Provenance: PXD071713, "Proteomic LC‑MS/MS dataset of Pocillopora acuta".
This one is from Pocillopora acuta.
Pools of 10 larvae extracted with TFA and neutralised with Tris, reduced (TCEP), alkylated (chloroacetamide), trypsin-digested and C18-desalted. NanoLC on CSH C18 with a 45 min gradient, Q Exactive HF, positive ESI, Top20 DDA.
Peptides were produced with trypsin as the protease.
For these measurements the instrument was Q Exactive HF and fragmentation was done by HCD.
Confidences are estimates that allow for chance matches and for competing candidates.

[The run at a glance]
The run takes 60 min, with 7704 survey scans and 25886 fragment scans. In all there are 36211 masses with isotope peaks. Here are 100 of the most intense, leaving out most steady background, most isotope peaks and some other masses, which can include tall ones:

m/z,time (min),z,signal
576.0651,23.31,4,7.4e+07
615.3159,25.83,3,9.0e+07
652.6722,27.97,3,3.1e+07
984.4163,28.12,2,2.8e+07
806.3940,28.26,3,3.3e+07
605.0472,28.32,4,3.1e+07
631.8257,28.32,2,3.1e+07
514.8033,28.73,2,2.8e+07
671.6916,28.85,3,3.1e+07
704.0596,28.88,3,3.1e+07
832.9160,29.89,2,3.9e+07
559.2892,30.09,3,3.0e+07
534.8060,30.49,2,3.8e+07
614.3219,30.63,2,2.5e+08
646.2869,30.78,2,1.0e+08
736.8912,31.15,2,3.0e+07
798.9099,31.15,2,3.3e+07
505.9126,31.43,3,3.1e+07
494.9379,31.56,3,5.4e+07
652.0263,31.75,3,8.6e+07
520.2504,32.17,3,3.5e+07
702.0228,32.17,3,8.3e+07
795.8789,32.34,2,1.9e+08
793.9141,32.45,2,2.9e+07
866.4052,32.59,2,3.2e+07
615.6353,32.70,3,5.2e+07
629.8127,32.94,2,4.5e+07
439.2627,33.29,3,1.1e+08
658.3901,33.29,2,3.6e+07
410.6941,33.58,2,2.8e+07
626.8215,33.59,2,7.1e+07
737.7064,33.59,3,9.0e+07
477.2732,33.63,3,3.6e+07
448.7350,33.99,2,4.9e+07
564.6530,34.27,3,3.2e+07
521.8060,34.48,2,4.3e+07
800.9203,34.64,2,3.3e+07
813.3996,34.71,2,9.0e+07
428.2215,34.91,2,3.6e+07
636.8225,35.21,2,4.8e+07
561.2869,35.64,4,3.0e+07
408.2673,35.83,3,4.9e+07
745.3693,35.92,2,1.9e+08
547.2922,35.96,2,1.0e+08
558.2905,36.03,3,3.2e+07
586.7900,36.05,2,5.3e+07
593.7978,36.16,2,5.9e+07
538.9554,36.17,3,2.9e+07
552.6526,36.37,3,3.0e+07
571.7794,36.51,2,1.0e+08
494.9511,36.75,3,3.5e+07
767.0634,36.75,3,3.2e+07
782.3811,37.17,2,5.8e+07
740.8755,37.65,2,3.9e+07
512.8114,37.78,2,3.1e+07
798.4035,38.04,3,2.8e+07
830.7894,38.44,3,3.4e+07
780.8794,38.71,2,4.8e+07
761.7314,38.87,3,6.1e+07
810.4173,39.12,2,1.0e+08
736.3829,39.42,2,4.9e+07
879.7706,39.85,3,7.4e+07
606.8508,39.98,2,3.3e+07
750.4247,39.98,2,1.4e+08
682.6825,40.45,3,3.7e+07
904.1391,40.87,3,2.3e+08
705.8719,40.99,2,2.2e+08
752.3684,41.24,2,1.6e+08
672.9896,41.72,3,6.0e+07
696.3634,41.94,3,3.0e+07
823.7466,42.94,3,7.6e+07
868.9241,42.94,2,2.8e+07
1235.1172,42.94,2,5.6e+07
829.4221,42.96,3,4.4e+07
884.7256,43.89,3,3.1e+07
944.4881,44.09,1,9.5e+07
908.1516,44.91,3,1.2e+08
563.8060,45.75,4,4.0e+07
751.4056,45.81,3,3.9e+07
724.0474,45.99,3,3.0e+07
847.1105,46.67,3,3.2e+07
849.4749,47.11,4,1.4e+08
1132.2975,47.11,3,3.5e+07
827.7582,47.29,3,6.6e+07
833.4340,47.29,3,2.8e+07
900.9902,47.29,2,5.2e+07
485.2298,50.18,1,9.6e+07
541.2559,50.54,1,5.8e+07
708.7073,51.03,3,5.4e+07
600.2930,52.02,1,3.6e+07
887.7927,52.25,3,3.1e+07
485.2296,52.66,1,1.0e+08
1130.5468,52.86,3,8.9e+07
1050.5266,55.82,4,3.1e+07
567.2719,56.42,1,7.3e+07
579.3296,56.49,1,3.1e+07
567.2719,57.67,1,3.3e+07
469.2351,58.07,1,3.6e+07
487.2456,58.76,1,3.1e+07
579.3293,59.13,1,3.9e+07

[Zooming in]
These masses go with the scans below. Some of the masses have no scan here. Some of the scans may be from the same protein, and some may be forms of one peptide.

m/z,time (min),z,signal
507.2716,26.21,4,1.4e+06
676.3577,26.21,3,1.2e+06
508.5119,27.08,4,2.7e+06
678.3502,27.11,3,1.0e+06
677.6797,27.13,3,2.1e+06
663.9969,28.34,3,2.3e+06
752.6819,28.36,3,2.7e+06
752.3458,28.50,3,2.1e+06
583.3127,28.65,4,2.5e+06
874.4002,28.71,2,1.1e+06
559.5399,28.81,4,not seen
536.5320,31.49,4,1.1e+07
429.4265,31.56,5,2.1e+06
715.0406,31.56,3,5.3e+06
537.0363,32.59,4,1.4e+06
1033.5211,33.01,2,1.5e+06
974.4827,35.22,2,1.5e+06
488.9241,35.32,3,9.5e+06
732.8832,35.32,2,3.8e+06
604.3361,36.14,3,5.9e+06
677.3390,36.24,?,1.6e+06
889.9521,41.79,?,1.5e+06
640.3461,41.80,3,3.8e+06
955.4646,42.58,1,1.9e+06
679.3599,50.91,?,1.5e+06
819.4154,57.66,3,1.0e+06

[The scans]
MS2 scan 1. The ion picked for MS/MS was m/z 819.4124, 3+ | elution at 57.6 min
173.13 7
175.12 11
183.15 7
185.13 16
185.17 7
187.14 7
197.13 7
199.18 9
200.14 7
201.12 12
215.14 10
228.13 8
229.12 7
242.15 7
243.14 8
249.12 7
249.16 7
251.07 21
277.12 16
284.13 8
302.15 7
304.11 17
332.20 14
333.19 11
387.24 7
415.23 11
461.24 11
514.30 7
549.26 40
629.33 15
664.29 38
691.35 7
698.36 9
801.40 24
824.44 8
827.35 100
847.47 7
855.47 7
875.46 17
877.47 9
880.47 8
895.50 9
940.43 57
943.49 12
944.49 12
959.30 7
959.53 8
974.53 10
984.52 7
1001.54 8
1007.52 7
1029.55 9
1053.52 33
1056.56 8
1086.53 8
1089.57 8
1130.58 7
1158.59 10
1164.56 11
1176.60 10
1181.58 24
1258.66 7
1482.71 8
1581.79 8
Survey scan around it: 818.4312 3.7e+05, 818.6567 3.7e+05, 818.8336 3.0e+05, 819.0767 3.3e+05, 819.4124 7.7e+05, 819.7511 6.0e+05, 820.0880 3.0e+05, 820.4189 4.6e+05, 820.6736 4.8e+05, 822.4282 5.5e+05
Top hit: AIFEPFGIVDSVQLIYDSETGR - 99%
Fragment ions: {"y1": 175.12, "y3": 333.19, "y5": 549.26, "y6": 664.29, "y7": 827.35, "y8": 940.43, "y9": 1053.52, "y10": 1181.58, "y13": 1482.71, "y14": 1581.79, "b2": 185.13, "b3": 332.20, "b4": 461.24, "b8": 875.46, "b9": 974.53, "b10": 1089.57, "b11": 1176.60, "y10-17": 1164.56, "b11-18": 1158.59, "a8": 847.47, "internal-VQ-28": 200.14, "internal-VQ": 228.13, "internal-QL": 242.15, "internal-FE-28": 249.12, "internal-FE": 277.12, "internal-PFG": 302.15, "internal-PFGI": 415.23, "internal-PFGIVD": 629.33}

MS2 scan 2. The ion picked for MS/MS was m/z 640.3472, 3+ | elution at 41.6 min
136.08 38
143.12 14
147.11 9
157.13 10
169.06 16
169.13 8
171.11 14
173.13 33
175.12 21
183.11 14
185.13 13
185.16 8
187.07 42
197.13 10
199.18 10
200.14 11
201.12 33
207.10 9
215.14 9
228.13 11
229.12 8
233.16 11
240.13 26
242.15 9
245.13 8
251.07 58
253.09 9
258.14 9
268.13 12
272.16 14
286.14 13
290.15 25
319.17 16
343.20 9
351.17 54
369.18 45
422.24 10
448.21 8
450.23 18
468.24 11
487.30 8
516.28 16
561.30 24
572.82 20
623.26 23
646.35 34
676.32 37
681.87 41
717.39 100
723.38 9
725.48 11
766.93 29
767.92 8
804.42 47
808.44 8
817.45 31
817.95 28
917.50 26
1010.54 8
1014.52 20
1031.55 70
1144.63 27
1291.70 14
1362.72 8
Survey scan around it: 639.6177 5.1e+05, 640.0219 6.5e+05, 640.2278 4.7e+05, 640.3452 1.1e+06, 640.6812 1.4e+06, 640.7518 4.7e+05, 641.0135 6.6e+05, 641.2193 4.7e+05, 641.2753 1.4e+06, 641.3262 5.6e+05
Top hit: EGVTVAAFINLKDIEGSR - 99%
Fragment ions: {"y1": 175.12, "y3": 319.17, "y4": 448.21, "y5": 561.30, "y6": 676.32, "y7": 804.42, "y8": 917.50, "y9": 1031.55, "y9(2+)": 516.28, "y10": 1144.63, "y10(2+)": 572.82, "y11": 1291.70, "y11(2+)": 646.35, "y12(2+)": 681.87, "y13(2+)": 717.39, "y14(2+)": 766.93, "y15(2+)": 817.45, "b2": 187.07, "b3": 286.14, "y9-17": 1014.52, "y15-18(2+)": 808.44, "b2-18": 169.06, "b3-18": 268.13, "b4-18": 369.18, "b5-18": 468.24, "a3": 258.14, "internal-VA-28": 143.12, "internal-VA": 171.11, "internal-VT-28": 173.13, "internal-VT-18": 183.11, "internal-IN-28": 200.14, "internal-VT": 201.12, "internal-IN": 228.13, "internal-DI": 229.12, "internal-VAA": 242.15, "internal-TVA": 272.16, "internal-AAF": 290.15, "internal-TVAA": 343.20}

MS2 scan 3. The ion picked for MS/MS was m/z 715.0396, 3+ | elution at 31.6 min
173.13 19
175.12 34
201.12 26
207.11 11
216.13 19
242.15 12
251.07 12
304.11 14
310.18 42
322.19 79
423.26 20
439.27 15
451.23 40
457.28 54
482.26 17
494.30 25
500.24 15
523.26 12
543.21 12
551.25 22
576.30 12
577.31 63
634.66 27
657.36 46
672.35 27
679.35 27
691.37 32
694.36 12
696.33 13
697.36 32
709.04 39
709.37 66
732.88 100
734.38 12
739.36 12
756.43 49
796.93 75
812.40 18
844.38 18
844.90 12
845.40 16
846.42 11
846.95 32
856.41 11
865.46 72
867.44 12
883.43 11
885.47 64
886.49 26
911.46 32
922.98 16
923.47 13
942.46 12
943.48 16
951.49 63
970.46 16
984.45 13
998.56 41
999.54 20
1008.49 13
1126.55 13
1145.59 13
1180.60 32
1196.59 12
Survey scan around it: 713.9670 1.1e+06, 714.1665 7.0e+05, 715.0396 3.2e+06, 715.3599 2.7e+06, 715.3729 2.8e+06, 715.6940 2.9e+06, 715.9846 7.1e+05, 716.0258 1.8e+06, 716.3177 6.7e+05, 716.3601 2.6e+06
Top hit: AGIGDHKAGRPLSGFIDEFR - 99%
Fragment ions: {"y1": 175.12, "y2": 322.19, "y3": 451.23, "y7": 883.43, "y8": 970.46, "y10": 1180.60, "y12(2+)": 697.36, "y14(2+)": 796.93, "y15(2+)": 865.46, "y16(2+)": 922.98, "y17(2+)": 951.49, "y17(3+)": 634.66, "y18(3+)": 672.35, "b3": 242.15, "b6": 551.25, "b7": 679.35, "b10(2+)": 482.26, "b15(2+)": 732.88, "b17(2+)": 846.95, "b18(2+)": 911.46, "a6": 523.26, "p-18(3+)": 709.04, "p-17(3+)": 709.37, "internal-LS-28": 173.13, "internal-LS": 201.12}

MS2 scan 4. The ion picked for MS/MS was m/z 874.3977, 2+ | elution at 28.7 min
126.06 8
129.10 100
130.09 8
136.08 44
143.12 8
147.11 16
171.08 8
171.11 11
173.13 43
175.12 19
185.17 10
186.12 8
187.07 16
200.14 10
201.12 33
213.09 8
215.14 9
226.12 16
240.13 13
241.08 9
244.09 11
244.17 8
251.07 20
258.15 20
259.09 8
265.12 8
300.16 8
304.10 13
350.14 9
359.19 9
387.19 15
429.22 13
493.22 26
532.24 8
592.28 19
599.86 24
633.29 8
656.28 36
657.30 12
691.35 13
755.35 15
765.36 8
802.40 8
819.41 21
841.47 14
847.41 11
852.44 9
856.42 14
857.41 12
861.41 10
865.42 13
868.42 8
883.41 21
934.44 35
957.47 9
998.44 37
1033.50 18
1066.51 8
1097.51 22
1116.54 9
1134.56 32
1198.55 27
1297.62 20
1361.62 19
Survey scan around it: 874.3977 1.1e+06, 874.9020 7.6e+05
Top hit: SLGEYTVDQVYGGM(ox)RG - 99%
Fragment ions: {"y5": 493.22, "y6": 656.28, "y7": 755.35, "y8": 883.41, "y9": 998.44, "y10": 1097.51, "y11": 1198.55, "y12": 1361.62, "b2": 201.12, "b3": 258.15, "b4": 387.19, "y5-64": 429.22, "y6-64": 592.28, "y7-64": 691.35, "y9-64": 934.44, "y10-64": 1033.50, "y11-64": 1134.56, "y12-64": 1297.62, "b3-18": 240.13, "b5-18": 532.24, "b6-18": 633.29, "a2": 173.13, "a4": 359.19, "internal-LGE": 300.16, "internal-GEY": 350.14, "imm. Y": 136.08}

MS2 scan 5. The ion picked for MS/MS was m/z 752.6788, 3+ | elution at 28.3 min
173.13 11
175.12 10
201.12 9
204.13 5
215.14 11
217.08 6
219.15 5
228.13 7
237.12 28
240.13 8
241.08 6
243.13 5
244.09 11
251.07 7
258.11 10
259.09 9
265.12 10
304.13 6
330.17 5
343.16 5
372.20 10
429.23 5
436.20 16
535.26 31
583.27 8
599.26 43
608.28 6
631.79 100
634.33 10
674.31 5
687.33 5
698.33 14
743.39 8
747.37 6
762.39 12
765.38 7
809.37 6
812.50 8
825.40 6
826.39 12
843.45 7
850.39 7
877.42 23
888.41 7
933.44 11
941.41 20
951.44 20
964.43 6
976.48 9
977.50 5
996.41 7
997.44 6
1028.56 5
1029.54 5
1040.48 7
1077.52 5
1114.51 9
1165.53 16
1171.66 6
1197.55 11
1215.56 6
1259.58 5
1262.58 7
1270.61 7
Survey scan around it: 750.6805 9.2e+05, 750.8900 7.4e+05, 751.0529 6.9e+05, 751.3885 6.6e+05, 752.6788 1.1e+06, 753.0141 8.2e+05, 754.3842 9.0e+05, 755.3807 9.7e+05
Top hit: TYGDKSLGEYTVDQVYGGM(ox)R as its M+1 isotope - 99%
Fragment ions: {"y1": 175.12, "y4": 436.20, "y5": 599.26, "y6": 698.33, "y7": 826.39, "y8": 941.41, "y9": 1040.48, "b2": 265.12, "b7": 765.38, "b9": 951.44, "b10": 1114.51, "b11": 1215.56, "b11(2+)": 608.28, "y4-64": 372.20, "y5-64": 535.26, "y6-64": 634.33, "y7-64": 762.39, "y7-17": 809.37, "y8-64": 877.42, "y9-64": 976.48, "y10-64": 1077.52, "b3-18": 304.13, "b7-18": 747.37, "b9-18": 933.44, "b11-18": 1197.55, "a2": 237.12, "internal-VDQ": 343.16}

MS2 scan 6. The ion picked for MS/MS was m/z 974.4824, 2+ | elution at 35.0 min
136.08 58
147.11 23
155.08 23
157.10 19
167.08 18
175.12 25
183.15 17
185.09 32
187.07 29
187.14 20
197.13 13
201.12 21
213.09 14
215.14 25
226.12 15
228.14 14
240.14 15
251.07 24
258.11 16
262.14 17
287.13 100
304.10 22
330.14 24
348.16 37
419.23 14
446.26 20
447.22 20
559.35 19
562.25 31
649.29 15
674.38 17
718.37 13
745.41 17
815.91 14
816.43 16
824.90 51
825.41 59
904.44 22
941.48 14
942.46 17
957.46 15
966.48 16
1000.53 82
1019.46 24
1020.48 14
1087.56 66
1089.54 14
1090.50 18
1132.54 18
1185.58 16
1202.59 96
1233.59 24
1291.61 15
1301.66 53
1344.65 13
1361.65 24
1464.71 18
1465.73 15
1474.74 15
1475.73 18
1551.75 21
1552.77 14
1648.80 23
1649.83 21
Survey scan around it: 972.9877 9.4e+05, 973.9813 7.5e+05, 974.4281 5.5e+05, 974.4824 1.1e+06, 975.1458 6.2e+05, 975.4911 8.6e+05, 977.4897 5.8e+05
Top hit: EGIPSYVDSPSAADLAIDK - 99%
Fragment ions: {"y1": 147.11, "y2": 262.14, "y4": 446.26, "y5": 559.35, "y6": 674.38, "y7": 745.41, "y10": 1000.53, "y11": 1087.56, "y12": 1202.59, "y13": 1301.66, "y14": 1464.71, "y15": 1551.75, "y16": 1648.80, "y16(2+)": 824.90, "b2": 187.07, "y12-17": 1185.58, "y16-18(2+)": 815.91, "internal-AAD": 258.11, "internal-PSY-18": 330.14, "internal-PSY": 348.16, "internal-PSYV": 447.22, "internal-PSYVD": 562.25, "imm. Y": 136.08, "y16(2+) isotope": 825.41}

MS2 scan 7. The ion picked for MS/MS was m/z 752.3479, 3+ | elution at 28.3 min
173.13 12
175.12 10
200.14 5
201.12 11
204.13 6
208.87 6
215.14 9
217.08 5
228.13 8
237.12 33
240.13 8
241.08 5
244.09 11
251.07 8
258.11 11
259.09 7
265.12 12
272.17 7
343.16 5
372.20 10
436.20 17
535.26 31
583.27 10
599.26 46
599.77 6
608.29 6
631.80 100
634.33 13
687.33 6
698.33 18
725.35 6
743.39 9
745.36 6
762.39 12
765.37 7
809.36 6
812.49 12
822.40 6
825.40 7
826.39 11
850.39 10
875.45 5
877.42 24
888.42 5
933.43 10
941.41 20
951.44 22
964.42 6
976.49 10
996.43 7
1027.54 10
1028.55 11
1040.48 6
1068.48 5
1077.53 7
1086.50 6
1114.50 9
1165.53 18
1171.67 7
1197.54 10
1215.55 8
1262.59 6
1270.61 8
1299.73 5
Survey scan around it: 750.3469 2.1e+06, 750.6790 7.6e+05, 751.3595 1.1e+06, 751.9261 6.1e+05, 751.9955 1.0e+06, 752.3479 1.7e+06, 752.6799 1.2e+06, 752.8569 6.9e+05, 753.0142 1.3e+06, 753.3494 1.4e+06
Top hit: TYGDKSLGEYTVDQVYGGM(ox)R - 99%
Fragment ions: {"y1": 175.12, "y4": 436.20, "y5": 599.26, "y6": 698.33, "y7": 826.39, "y8": 941.41, "y9": 1040.48, "b2": 265.12, "b7": 765.37, "b8": 822.40, "b9": 951.44, "b10": 1114.50, "b11": 1215.55, "b11(2+)": 608.29, "y4-64": 372.20, "y5-64": 535.26, "y6-64": 634.33, "y7-64": 762.39, "y7-17": 809.36, "y8-64": 877.42, "y9-64": 976.49, "y10-64": 1077.53, "y19-18(2+)": 1068.48, "b9-18": 933.43, "b11-18": 1197.54, "b11-17(2+)": 599.77, "a2": 237.12, "internal-VDQ": 343.16}

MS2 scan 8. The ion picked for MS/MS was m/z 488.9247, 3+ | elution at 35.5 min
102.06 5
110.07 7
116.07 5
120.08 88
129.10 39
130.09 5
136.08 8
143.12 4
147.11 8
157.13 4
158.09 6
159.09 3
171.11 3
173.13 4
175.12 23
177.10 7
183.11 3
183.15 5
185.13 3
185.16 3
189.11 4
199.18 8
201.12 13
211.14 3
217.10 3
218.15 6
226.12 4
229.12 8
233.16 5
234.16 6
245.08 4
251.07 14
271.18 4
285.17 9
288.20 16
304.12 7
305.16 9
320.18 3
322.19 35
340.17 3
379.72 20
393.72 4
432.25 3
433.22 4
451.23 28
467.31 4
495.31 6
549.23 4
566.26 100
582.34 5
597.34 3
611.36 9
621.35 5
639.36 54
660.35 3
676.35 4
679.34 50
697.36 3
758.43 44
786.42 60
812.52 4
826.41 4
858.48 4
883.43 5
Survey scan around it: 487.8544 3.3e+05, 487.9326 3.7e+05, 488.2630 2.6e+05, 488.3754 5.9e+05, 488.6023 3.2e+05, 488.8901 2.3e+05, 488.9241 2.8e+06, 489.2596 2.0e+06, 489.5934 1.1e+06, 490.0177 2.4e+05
Relative to scan 3, this peptide measures about 678.34 Da lighter. Recurring here: scan 3's y1, y2, y3, y7 and y12(2+). Moved by the same mass, divided by the ion's charge: scan 3's b15(2+) to 393.72 (b8(2+) here).
Top hit: AGRPLSGFIDEFR - 99%
Fragment ions: {"y1": 175.12, "y2": 322.19, "y3": 451.23, "y3(2+)": 226.12, "y4": 566.26, "y5": 679.34, "y5(2+)": 340.17, "y6": 826.41, "y7": 883.43, "y12(2+)": 697.36, "b3": 285.17, "b6": 582.34, "b7": 639.36, "b7(2+)": 320.18, "b8": 786.42, "b8(2+)": 393.72, "y1-17": 158.09, "y2-17": 305.16, "y3-18": 433.22, "y4-17": 549.23, "b7-18": 621.35, "a7": 611.36, "a8": 758.43, "internal-LS-28": 173.13, "internal-LS-18": 183.11, "internal-PL-28": 183.15, "internal-LS": 201.12, "internal-PL": 211.14, "internal-ID": 229.12, "internal-DE": 245.08, "imm. E": 102.06, "imm. F": 120.08}

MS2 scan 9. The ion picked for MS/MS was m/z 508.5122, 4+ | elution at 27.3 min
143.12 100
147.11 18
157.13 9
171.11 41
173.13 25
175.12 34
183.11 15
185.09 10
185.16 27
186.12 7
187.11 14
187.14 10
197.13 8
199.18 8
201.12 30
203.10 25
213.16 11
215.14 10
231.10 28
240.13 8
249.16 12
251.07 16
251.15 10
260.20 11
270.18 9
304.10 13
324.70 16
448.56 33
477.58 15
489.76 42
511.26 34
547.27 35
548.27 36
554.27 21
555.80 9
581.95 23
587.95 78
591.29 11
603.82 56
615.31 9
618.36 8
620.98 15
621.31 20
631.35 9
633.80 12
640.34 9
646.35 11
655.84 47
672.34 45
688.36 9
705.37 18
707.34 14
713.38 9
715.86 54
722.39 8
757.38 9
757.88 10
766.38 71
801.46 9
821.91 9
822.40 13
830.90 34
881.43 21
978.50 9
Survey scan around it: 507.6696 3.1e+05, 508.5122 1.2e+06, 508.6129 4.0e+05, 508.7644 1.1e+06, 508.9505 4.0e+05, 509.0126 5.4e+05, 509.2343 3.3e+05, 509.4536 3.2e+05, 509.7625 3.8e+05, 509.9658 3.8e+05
Top hit: GLVTETSHLDSNEGIRFR - 99%
Fragment ions: {"y1": 175.12, "y5(2+)": 324.70, "y8": 978.50, "y8(2+)": 489.76, "y9(2+)": 547.27, "y10(2+)": 603.82, "y11(2+)": 672.34, "y11(3+)": 448.56, "y12(2+)": 715.86, "y12(3+)": 477.58, "y13(2+)": 766.38, "y13(3+)": 511.26, "y14(2+)": 830.90, "y14(3+)": 554.27, "y15(2+)": 881.43, "y15(3+)": 587.95, "y16(3+)": 620.98, "b2": 171.11, "b3": 270.18, "y13-18(2+)": 757.38, "y14-17(2+)": 822.40, "a2": 143.12, "internal-VT-28": 173.13, "internal-VT-18": 183.11, "internal-LV-28": 185.16, "internal-VT": 201.12, "internal-TE-28": 203.10, "internal-LV": 213.16, "internal-TE": 231.10, "internal-HL": 251.15, "y16(3+) isotope": 621.31, "y13-18(2+) isotope": 757.88}

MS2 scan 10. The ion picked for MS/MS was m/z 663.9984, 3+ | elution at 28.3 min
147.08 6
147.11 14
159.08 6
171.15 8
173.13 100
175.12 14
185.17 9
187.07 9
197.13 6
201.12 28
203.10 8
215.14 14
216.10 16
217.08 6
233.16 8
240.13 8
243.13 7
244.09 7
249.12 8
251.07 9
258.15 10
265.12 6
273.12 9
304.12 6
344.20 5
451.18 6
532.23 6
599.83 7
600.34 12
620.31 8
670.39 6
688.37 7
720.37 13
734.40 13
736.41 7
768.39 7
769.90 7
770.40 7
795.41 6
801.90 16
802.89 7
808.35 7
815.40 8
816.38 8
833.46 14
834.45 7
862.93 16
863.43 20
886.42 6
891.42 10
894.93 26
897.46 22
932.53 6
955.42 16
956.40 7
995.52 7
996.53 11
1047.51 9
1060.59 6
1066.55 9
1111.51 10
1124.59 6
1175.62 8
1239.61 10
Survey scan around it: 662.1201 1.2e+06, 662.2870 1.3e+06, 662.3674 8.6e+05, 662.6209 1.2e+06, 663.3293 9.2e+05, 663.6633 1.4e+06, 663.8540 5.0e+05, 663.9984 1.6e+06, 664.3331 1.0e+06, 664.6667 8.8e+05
Top hit: SLGEYTVDQVYGGM(ox)RGIK as its M+1 isotope - 99%
Fragment ions: {"y1": 147.11, "y7": 734.40, "y8": 897.46, "y9": 996.53, "y10": 1124.59, "y11": 1239.61, "y11(2+)": 620.31, "y13(2+)": 720.37, "y14(2+)": 801.90, "y16(2+)": 894.93, "b2": 201.12, "b3": 258.15, "y8-64": 833.46, "y9-64": 932.53, "y10-64": 1060.59, "y11-64": 1175.62, "y13-64(2+)": 688.37, "y14-64(2+)": 769.90, "y16-64(2+)": 862.93, "y16-17(2+)": 886.42, "b3-18": 240.13, "a2": 173.13, "internal-GE-28": 159.08, "internal-GE": 187.07, "internal-DQ-28": 216.10, "internal-DQ": 244.09, "internal-YT": 265.12, "internal-GEYT": 451.18, "y14-64(2+) isotope": 770.40, "y16-64(2+) isotope": 863.43}

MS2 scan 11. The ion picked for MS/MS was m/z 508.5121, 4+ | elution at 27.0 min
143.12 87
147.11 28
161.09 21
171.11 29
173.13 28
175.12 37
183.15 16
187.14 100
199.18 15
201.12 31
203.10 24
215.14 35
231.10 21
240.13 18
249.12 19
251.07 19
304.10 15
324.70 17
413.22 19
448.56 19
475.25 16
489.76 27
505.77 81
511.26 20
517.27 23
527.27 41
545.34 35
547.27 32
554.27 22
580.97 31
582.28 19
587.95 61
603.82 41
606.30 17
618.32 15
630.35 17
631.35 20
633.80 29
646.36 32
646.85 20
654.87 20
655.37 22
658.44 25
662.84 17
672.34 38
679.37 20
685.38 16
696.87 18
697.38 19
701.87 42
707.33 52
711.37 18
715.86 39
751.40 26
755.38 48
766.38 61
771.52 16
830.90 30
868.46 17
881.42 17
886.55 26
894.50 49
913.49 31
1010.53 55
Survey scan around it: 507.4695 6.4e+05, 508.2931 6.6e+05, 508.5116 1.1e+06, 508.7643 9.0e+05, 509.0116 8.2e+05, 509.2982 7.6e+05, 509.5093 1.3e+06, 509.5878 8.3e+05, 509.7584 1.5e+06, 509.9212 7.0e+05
The same precursor as scan 9 and at about the same time. The peaks in common include that scan's y11(3+), y12(2+), y13(2+), y13(3+), y14(2+), y14(3+), y15(2+) and y15(3+).
Top hit: GLVTETSHLDSNEGIRFR - 99%
Fragment ions: {"y1": 175.12, "y5(2+)": 324.70, "y8(2+)": 489.76, "y10(2+)": 603.82, "y11(2+)": 672.34, "y11(3+)": 448.56, "y12(2+)": 715.86, "y13(2+)": 766.38, "y13(3+)": 511.26, "y14(2+)": 830.90, "y14(3+)": 554.27, "y15(2+)": 881.42, "y15(3+)": 587.95, "b2": 171.11, "b10(2+)": 527.27, "a2": 143.12}

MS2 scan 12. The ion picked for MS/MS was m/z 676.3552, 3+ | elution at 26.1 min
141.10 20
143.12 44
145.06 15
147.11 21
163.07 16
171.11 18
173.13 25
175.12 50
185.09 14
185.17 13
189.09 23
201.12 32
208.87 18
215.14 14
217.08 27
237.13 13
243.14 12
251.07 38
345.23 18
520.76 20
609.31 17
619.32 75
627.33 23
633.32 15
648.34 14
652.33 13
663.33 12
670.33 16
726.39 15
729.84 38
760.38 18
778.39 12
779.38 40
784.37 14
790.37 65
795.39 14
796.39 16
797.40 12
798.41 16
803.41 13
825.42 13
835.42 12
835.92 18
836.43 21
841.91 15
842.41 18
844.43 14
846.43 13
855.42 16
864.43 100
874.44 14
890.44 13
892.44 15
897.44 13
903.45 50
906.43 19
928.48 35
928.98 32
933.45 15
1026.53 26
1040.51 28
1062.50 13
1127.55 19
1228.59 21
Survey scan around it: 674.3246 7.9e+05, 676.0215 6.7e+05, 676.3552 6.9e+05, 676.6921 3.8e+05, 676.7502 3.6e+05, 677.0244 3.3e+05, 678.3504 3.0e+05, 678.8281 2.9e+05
Top hit: GIKGLVTETSHLDSNEGIR as its M+1 isotope - 99%
Fragment ions: {"y1": 175.12, "y3": 345.23, "y7": 790.37, "y8": 903.45, "y9": 1040.51, "y9(2+)": 520.76, "y10": 1127.55, "y11": 1228.59, "y13(2+)": 729.84, "y14(2+)": 779.38, "y15(2+)": 835.92, "y16(2+)": 864.43, "y17(2+)": 928.48, "y17(3+)": 619.32, "b2": 171.11, "y16-18(2+)": 855.42, "b3-18(2+)": 141.10, "a2": 143.12, "internal-VT-28": 173.13, "internal-TS": 189.09, "internal-VT": 201.12, "y15(2+) isotope": 836.43}

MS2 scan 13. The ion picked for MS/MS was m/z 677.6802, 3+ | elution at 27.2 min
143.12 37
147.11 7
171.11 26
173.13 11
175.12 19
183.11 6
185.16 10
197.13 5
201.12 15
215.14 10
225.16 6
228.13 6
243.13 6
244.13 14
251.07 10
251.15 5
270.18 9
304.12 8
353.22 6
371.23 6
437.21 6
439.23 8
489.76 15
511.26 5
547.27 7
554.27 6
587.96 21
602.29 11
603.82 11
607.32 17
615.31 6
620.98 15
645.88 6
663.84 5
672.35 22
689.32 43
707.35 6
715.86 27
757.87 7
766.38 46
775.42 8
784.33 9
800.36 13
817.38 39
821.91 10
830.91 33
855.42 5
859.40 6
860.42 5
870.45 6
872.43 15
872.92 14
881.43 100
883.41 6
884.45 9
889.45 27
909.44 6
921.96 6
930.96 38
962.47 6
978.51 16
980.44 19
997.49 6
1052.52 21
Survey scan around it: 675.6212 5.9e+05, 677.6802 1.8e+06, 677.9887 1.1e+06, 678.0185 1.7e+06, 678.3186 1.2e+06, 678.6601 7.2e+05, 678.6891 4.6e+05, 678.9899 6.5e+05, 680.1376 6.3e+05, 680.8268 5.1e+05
Same neutral mass as scan 11, in a different charge state and at about the same time. Shared peaks include scan 11's y8(2+), y10(2+), y11(2+), y12(2+), y13(2+), y14(2+), y15(2+) and y15(3+).
Top hit: GLVTETSHLDSNEGIRFR - 99%
Fragment ions: {"y1": 175.12, "y8": 978.51, "y8(2+)": 489.76, "y9(2+)": 547.27, "y10(2+)": 603.82, "y11(2+)": 672.35, "y12(2+)": 715.86, "y13(2+)": 766.38, "y14(2+)": 830.91, "y15(2+)": 881.43, "y15(3+)": 587.96, "y16(2+)": 930.96, "y16(3+)": 620.98, "b2": 171.11, "b3": 270.18, "b4": 371.23, "b16(2+)": 855.42, "y11-17(2+)": 663.84, "y12-17(2+)": 707.35, "y13-17(2+)": 757.87, "y14-18(2+)": 821.91, "y15-18(2+)": 872.43, "y15-17(2+)": 872.92, "y16-18(2+)": 921.96, "b4-18": 353.22, "a2": 143.12, "internal-VT-28": 173.13, "internal-VT-18": 183.11, "internal-VT": 201.12, "internal-HL": 251.15, "internal-TSHL": 439.23}

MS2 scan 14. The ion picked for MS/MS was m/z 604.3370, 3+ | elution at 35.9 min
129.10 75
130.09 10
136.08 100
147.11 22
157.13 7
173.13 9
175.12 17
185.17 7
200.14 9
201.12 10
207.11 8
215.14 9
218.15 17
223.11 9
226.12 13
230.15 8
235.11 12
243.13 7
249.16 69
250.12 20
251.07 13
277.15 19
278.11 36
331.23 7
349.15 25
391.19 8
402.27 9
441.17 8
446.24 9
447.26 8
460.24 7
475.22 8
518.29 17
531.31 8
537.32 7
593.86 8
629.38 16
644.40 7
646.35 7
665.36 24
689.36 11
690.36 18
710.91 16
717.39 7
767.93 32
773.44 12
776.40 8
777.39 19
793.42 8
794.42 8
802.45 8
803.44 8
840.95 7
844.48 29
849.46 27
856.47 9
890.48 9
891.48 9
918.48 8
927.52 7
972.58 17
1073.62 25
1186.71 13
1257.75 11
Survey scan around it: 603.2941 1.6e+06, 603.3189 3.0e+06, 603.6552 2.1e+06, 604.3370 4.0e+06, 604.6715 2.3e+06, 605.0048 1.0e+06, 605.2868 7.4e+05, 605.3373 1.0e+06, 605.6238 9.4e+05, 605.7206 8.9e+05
Top hit: IYNYALTKAEIEALAK - 99%
Fragment ions: {"y1": 147.11, "y2": 218.15, "y3": 331.23, "y4": 402.27, "y5": 531.31, "y6": 644.40, "y7": 773.44, "y8": 844.48, "y9": 972.58, "y10": 1073.62, "y10(2+)": 537.32, "y11": 1186.71, "y11(2+)": 593.86, "y12": 1257.75, "y12(2+)": 629.38, "y13(2+)": 710.91, "y14(2+)": 767.93, "y15(2+)": 849.46, "b2": 277.15, "b3": 391.19, "y1-18": 129.10, "y1-17": 130.09, "y2-18": 200.14, "y2-17": 201.12, "y15-17(2+)": 840.95, "a2": 249.16, "internal-YA-28": 207.11, "internal-LT": 215.14, "internal-TK": 230.15, "internal-YA": 235.11, "internal-EI": 243.13, "internal-YN-28": 250.12, "internal-YN": 278.11, "internal-NYA": 349.15, "imm. Y": 136.08}
Another precursor seems to contribute: LKNLFGEDPQFTIER, charge 3, m/z 602.98; its peaks: y1 175.12, y4 518.29, y5 665.36, y6 793.42, b7 802.45

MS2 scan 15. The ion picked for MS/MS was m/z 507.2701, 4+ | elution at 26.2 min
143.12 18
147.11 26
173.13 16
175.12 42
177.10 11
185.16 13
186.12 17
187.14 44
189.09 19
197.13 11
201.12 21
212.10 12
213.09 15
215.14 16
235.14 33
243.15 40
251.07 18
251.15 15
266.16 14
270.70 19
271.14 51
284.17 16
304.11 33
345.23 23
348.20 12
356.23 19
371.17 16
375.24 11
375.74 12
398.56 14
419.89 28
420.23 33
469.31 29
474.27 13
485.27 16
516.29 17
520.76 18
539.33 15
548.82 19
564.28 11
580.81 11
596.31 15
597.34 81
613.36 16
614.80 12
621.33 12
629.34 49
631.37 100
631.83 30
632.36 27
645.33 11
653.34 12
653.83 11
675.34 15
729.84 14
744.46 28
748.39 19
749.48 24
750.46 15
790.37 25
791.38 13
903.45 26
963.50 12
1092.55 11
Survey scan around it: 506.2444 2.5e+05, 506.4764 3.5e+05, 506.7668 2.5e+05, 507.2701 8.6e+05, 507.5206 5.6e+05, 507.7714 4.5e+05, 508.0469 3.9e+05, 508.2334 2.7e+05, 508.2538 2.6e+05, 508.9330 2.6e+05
Top hit: GIKGLVTETSHLDSNEGIR - 99%
Fragment ions: {"y1": 175.12, "y3": 345.23, "y4": 474.27, "y6": 675.34, "y7": 790.37, "y8": 903.45, "y9(2+)": 520.76, "y10(2+)": 564.28, "y11(2+)": 614.80, "y13(2+)": 729.84, "b4": 356.23, "b5": 469.31, "b10-17(2+)": 485.27, "a2": 143.12}

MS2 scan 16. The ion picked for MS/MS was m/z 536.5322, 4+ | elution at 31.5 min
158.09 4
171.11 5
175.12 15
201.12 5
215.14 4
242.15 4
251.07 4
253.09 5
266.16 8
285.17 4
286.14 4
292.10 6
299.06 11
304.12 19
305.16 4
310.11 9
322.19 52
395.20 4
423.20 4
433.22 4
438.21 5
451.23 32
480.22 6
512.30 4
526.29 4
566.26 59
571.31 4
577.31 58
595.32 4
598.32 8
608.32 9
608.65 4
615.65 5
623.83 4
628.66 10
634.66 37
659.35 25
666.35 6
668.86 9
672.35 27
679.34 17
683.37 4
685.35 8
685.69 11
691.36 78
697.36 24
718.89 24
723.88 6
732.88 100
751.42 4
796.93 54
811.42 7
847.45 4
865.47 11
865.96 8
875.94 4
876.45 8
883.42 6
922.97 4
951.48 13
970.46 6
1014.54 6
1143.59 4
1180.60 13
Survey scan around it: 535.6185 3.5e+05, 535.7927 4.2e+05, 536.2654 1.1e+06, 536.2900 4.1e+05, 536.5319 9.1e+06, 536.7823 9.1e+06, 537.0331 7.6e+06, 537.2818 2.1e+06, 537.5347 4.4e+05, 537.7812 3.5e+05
Same neutral mass as scan 3, in a different charge state and at about the same time. Shared peaks include that scan's y10, y12(2+), y14(2+), y15(2+), y16(2+), y17(2+), y17(3+) and y18(3+).
Top hit: AGIGDHKAGRPLSGFIDEFR - 99%
Fragment ions: {"y1": 175.12, "y2": 322.19, "y3": 451.23, "y4": 566.26, "y7": 883.42, "y8": 970.46, "y10": 1180.60, "y11(2+)": 668.86, "y12(2+)": 697.36, "y14(2+)": 796.93, "y15(2+)": 865.47, "y15(3+)": 577.31, "y16(2+)": 922.97, "y16(3+)": 615.65, "y17(2+)": 951.48, "y17(3+)": 634.66, "y18(3+)": 672.35, "y19(3+)": 691.36, "b3": 242.15, "b14(2+)": 659.35, "b15(2+)": 732.88, "y1-17": 158.09, "y2-17": 305.16, "y3-18": 433.22, "b9-18(2+)": 395.20, "b15-18(2+)": 723.88, "internal-GI": 171.11, "internal-LS": 201.12, "internal-DH": 253.09, "internal-HK": 266.16, "internal-AGR": 285.17, "internal-IGD": 286.14, "internal-GDH": 310.11, "internal-IGDH": 423.20, "internal-GDHK": 438.21}

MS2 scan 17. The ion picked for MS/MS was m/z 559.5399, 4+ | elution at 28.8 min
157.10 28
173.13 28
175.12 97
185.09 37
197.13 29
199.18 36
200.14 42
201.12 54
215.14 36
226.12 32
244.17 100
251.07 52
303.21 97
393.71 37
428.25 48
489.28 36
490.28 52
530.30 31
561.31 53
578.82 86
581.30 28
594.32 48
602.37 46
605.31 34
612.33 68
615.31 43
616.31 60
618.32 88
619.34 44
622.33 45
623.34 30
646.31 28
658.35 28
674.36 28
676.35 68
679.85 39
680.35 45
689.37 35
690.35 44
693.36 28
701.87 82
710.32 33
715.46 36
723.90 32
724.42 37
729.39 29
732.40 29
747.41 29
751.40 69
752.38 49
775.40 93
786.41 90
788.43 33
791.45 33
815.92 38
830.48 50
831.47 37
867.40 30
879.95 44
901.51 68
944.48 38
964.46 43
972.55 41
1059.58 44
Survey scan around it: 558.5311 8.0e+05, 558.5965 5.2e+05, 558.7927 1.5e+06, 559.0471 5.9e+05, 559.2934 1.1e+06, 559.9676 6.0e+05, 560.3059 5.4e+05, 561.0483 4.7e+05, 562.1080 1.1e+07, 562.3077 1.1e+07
Top hit: KEGIPSYVDSPSAADLAIDKR as its M+3 isotope - 90%
Fragment ions: {"y1": 175.12, "y2": 303.21, "y5": 602.37, "y6": 715.46, "y7": 830.48, "y8": 901.51, "y9": 972.55, "y10": 1059.58, "y10(2+)": 530.30, "y11(2+)": 578.82, "y12(2+)": 622.33, "y13(2+)": 679.85, "y14(2+)": 729.39, "b4": 428.25, "b6": 612.33, "b7": 775.40, "b6-18": 594.32, "a7": 747.41, "y13(2+) isotope": 680.35}

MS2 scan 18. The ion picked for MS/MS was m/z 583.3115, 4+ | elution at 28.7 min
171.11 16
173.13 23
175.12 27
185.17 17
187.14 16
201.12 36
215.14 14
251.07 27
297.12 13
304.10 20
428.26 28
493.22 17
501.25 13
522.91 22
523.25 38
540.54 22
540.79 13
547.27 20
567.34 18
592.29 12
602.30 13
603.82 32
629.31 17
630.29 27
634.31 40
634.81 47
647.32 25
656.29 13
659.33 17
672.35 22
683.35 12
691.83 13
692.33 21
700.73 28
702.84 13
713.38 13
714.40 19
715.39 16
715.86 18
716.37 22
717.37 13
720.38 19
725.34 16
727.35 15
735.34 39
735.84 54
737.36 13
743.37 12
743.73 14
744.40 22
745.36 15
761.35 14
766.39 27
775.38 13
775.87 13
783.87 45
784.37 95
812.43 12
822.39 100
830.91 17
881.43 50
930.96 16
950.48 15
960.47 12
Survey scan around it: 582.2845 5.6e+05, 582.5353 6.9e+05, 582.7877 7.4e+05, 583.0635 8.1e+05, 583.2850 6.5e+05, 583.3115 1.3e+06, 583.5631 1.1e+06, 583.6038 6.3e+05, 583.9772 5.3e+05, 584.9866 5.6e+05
Top hit: GIKGLVTETSHLDSNEGIRFR as its M+1 isotope - 99%
Fragment ions: {"y1": 175.12, "y9(2+)": 547.27, "y10(2+)": 603.82, "y11(2+)": 672.35, "y12(2+)": 715.86, "y13(2+)": 766.39, "y14(2+)": 830.91, "y15(2+)": 881.43, "y16(2+)": 930.96, "y19(3+)": 720.38, "y19(4+)": 540.54, "b2": 171.11, "y14-17(2+)": 822.39, "y19(4+) isotope": 540.79}

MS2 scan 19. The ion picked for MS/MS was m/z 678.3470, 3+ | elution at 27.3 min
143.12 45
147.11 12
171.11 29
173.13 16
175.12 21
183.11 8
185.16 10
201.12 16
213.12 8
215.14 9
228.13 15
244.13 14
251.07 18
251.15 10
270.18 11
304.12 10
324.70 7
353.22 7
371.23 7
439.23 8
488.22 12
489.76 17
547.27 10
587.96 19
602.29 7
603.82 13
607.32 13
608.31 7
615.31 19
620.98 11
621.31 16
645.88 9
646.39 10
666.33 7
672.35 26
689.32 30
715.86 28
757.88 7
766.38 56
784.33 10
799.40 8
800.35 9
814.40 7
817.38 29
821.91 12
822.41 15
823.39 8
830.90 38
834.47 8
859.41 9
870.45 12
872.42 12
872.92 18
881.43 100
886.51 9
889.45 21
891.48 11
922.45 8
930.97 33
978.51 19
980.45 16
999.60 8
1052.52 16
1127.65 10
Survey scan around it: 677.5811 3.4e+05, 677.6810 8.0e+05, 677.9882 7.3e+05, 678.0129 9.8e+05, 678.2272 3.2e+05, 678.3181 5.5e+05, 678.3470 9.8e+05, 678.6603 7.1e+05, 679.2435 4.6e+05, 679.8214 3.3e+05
Top hit: GLVTETSHLDSNEGIRFR as its M+2 isotope - 99%
Fragment ions: {"y1": 175.12, "y5(2+)": 324.70, "y7": 891.48, "y8": 978.51, "y8(2+)": 489.76, "y9(2+)": 547.27, "y10(2+)": 603.82, "y11(2+)": 672.35, "y12(2+)": 715.86, "y13(2+)": 766.38, "y14(2+)": 830.90, "y15(2+)": 881.43, "y15(3+)": 587.96, "y16(2+)": 930.97, "y16(3+)": 620.98, "b2": 171.11, "b3": 270.18, "b4": 371.23, "y13-17(2+)": 757.88, "y14-18(2+)": 821.91, "y15-18(2+)": 872.42, "y15-17(2+)": 872.92, "y16-17(2+)": 922.45, "b4-18": 353.22, "a2": 143.12, "internal-VT-28": 173.13, "internal-VT-18": 183.11, "internal-VT": 201.12, "internal-HL": 251.15, "internal-TSHL": 439.23, "y14-18(2+) isotope": 822.41}

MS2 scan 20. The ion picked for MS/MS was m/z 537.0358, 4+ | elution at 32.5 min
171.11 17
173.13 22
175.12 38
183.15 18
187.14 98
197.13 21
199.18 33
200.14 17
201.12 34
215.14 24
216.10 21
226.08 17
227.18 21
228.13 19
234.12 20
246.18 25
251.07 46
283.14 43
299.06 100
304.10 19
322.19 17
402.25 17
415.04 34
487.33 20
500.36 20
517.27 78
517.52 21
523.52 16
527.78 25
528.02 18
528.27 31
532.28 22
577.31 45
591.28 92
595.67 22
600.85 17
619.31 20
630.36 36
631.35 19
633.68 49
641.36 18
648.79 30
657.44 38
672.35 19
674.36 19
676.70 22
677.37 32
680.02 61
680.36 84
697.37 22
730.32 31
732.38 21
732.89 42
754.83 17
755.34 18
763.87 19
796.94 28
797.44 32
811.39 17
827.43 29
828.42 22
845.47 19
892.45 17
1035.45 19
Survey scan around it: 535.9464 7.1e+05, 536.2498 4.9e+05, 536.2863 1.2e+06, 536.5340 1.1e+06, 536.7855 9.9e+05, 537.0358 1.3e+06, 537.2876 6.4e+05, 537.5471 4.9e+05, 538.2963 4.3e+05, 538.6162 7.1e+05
Top hit: AGIGDHKAGRPLSGFIDEFR as its M+2 isotope - 75% / something unlisted - 25%
Fragment ions: {"y1": 175.12, "y2": 322.19, "y12(2+)": 697.37, "y14(2+)": 796.94, "y15(3+)": 577.31, "y18(3+)": 672.35, "b15(2+)": 732.89, "b8-18": 732.38, "p-17(4+)": 532.28, "y14(2+) isotope": 797.44}

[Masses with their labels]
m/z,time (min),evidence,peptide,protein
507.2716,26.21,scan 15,GIKGLVTETSHLDSNEGIR,Citrate synthase (A0A3M6UV35)
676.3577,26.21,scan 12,GIKGLVTETSHLDSNEGIR as its M+1 isotope,Citrate synthase (A0A3M6UV35)
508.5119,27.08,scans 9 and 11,GLVTETSHLDSNEGIRFR,Citrate synthase (A0A3M6UV35)
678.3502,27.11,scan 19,GLVTETSHLDSNEGIRFR as its M+2 isotope,Citrate synthase (A0A3M6UV35)
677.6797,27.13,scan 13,GLVTETSHLDSNEGIRFR,Citrate synthase (A0A3M6UV35)
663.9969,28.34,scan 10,SLGEYTVDQVYGGM(ox)RGIK as its M+1 isotope,Citrate synthase (A0A3M6UV35)
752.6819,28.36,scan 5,TYGDKSLGEYTVDQVYGGM(ox)R as its M+1 isotope,Citrate synthase (A0A3M6UV35)
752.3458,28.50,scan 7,TYGDKSLGEYTVDQVYGGM(ox)R,Citrate synthase (A0A3M6UV35)
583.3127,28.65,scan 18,GIKGLVTETSHLDSNEGIRFR as its M+1 isotope,Citrate synthase (A0A3M6UV35)
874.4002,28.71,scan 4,SLGEYTVDQVYGGM(ox)RG,Citrate synthase (A0A3M6UV35)
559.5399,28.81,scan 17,KEGIPSYVDSPSAADLAIDKR as its M+3 isotope,LamG-like jellyroll fold domain-containing protein (A0A3M6UY06)
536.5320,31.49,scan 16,AGIGDHKAGRPLSGFIDEFR,LamG-like jellyroll fold domain-containing protein (A0A3M6UY06)
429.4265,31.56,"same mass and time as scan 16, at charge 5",AGIGDHKAGRPLSGFIDEFR,LamG-like jellyroll fold domain-containing protein (A0A3M6UY06)
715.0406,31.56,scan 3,AGIGDHKAGRPLSGFIDEFR,LamG-like jellyroll fold domain-containing protein (A0A3M6UY06)
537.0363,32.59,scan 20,AGIGDHKAGRPLSGFIDEFR as its M+2 isotope (uncertain),"LamG-like jellyroll fold domain-containing protein (A0A3M6UY06), if the peptide is right"
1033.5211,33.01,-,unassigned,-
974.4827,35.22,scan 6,EGIPSYVDSPSAADLAIDK,LamG-like jellyroll fold domain-containing protein (A0A3M6UY06)
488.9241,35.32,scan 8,AGRPLSGFIDEFR,LamG-like jellyroll fold domain-containing protein (A0A3M6UY06)
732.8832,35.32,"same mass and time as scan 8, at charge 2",AGRPLSGFIDEFR,LamG-like jellyroll fold domain-containing protein (A0A3M6UY06)
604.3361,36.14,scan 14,IYNYALTKAEIEALAK,LamG-like jellyroll fold domain-containing protein (A0A3M6UY06)
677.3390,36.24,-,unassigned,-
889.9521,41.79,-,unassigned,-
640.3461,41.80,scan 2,EGVTVAAFINLKDIEGSR,LamG-like jellyroll fold domain-containing protein (A0A3M6UY06)
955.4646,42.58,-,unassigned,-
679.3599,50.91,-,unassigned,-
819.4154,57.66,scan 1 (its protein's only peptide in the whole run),AIFEPFGIVDSVQLIYDSETGR,RRM domain-containing protein (A0A3M6V2W1) (rests on one peptide)

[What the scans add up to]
- Scans 2, 3, 6, 8, 14, 16 and 17: 6 peptides of LamG-like jellyroll fold domain-containing protein (pdam_00006420, A0A3M6UY06, Pocillopora damicornis). These scans cover residues 35-55, 120-137 and 228-263 of its 337 residues. Scan 20 may belong here too.
- Scans 4, 5, 7, 9, 10, 11, 12, 13, 15, 18 and 19: 6 peptides of Citrate synthase (pdam_00005771, A0A3M6UV35, Pocillopora damicornis). These scans cover residues 62-102 of its 425 residues.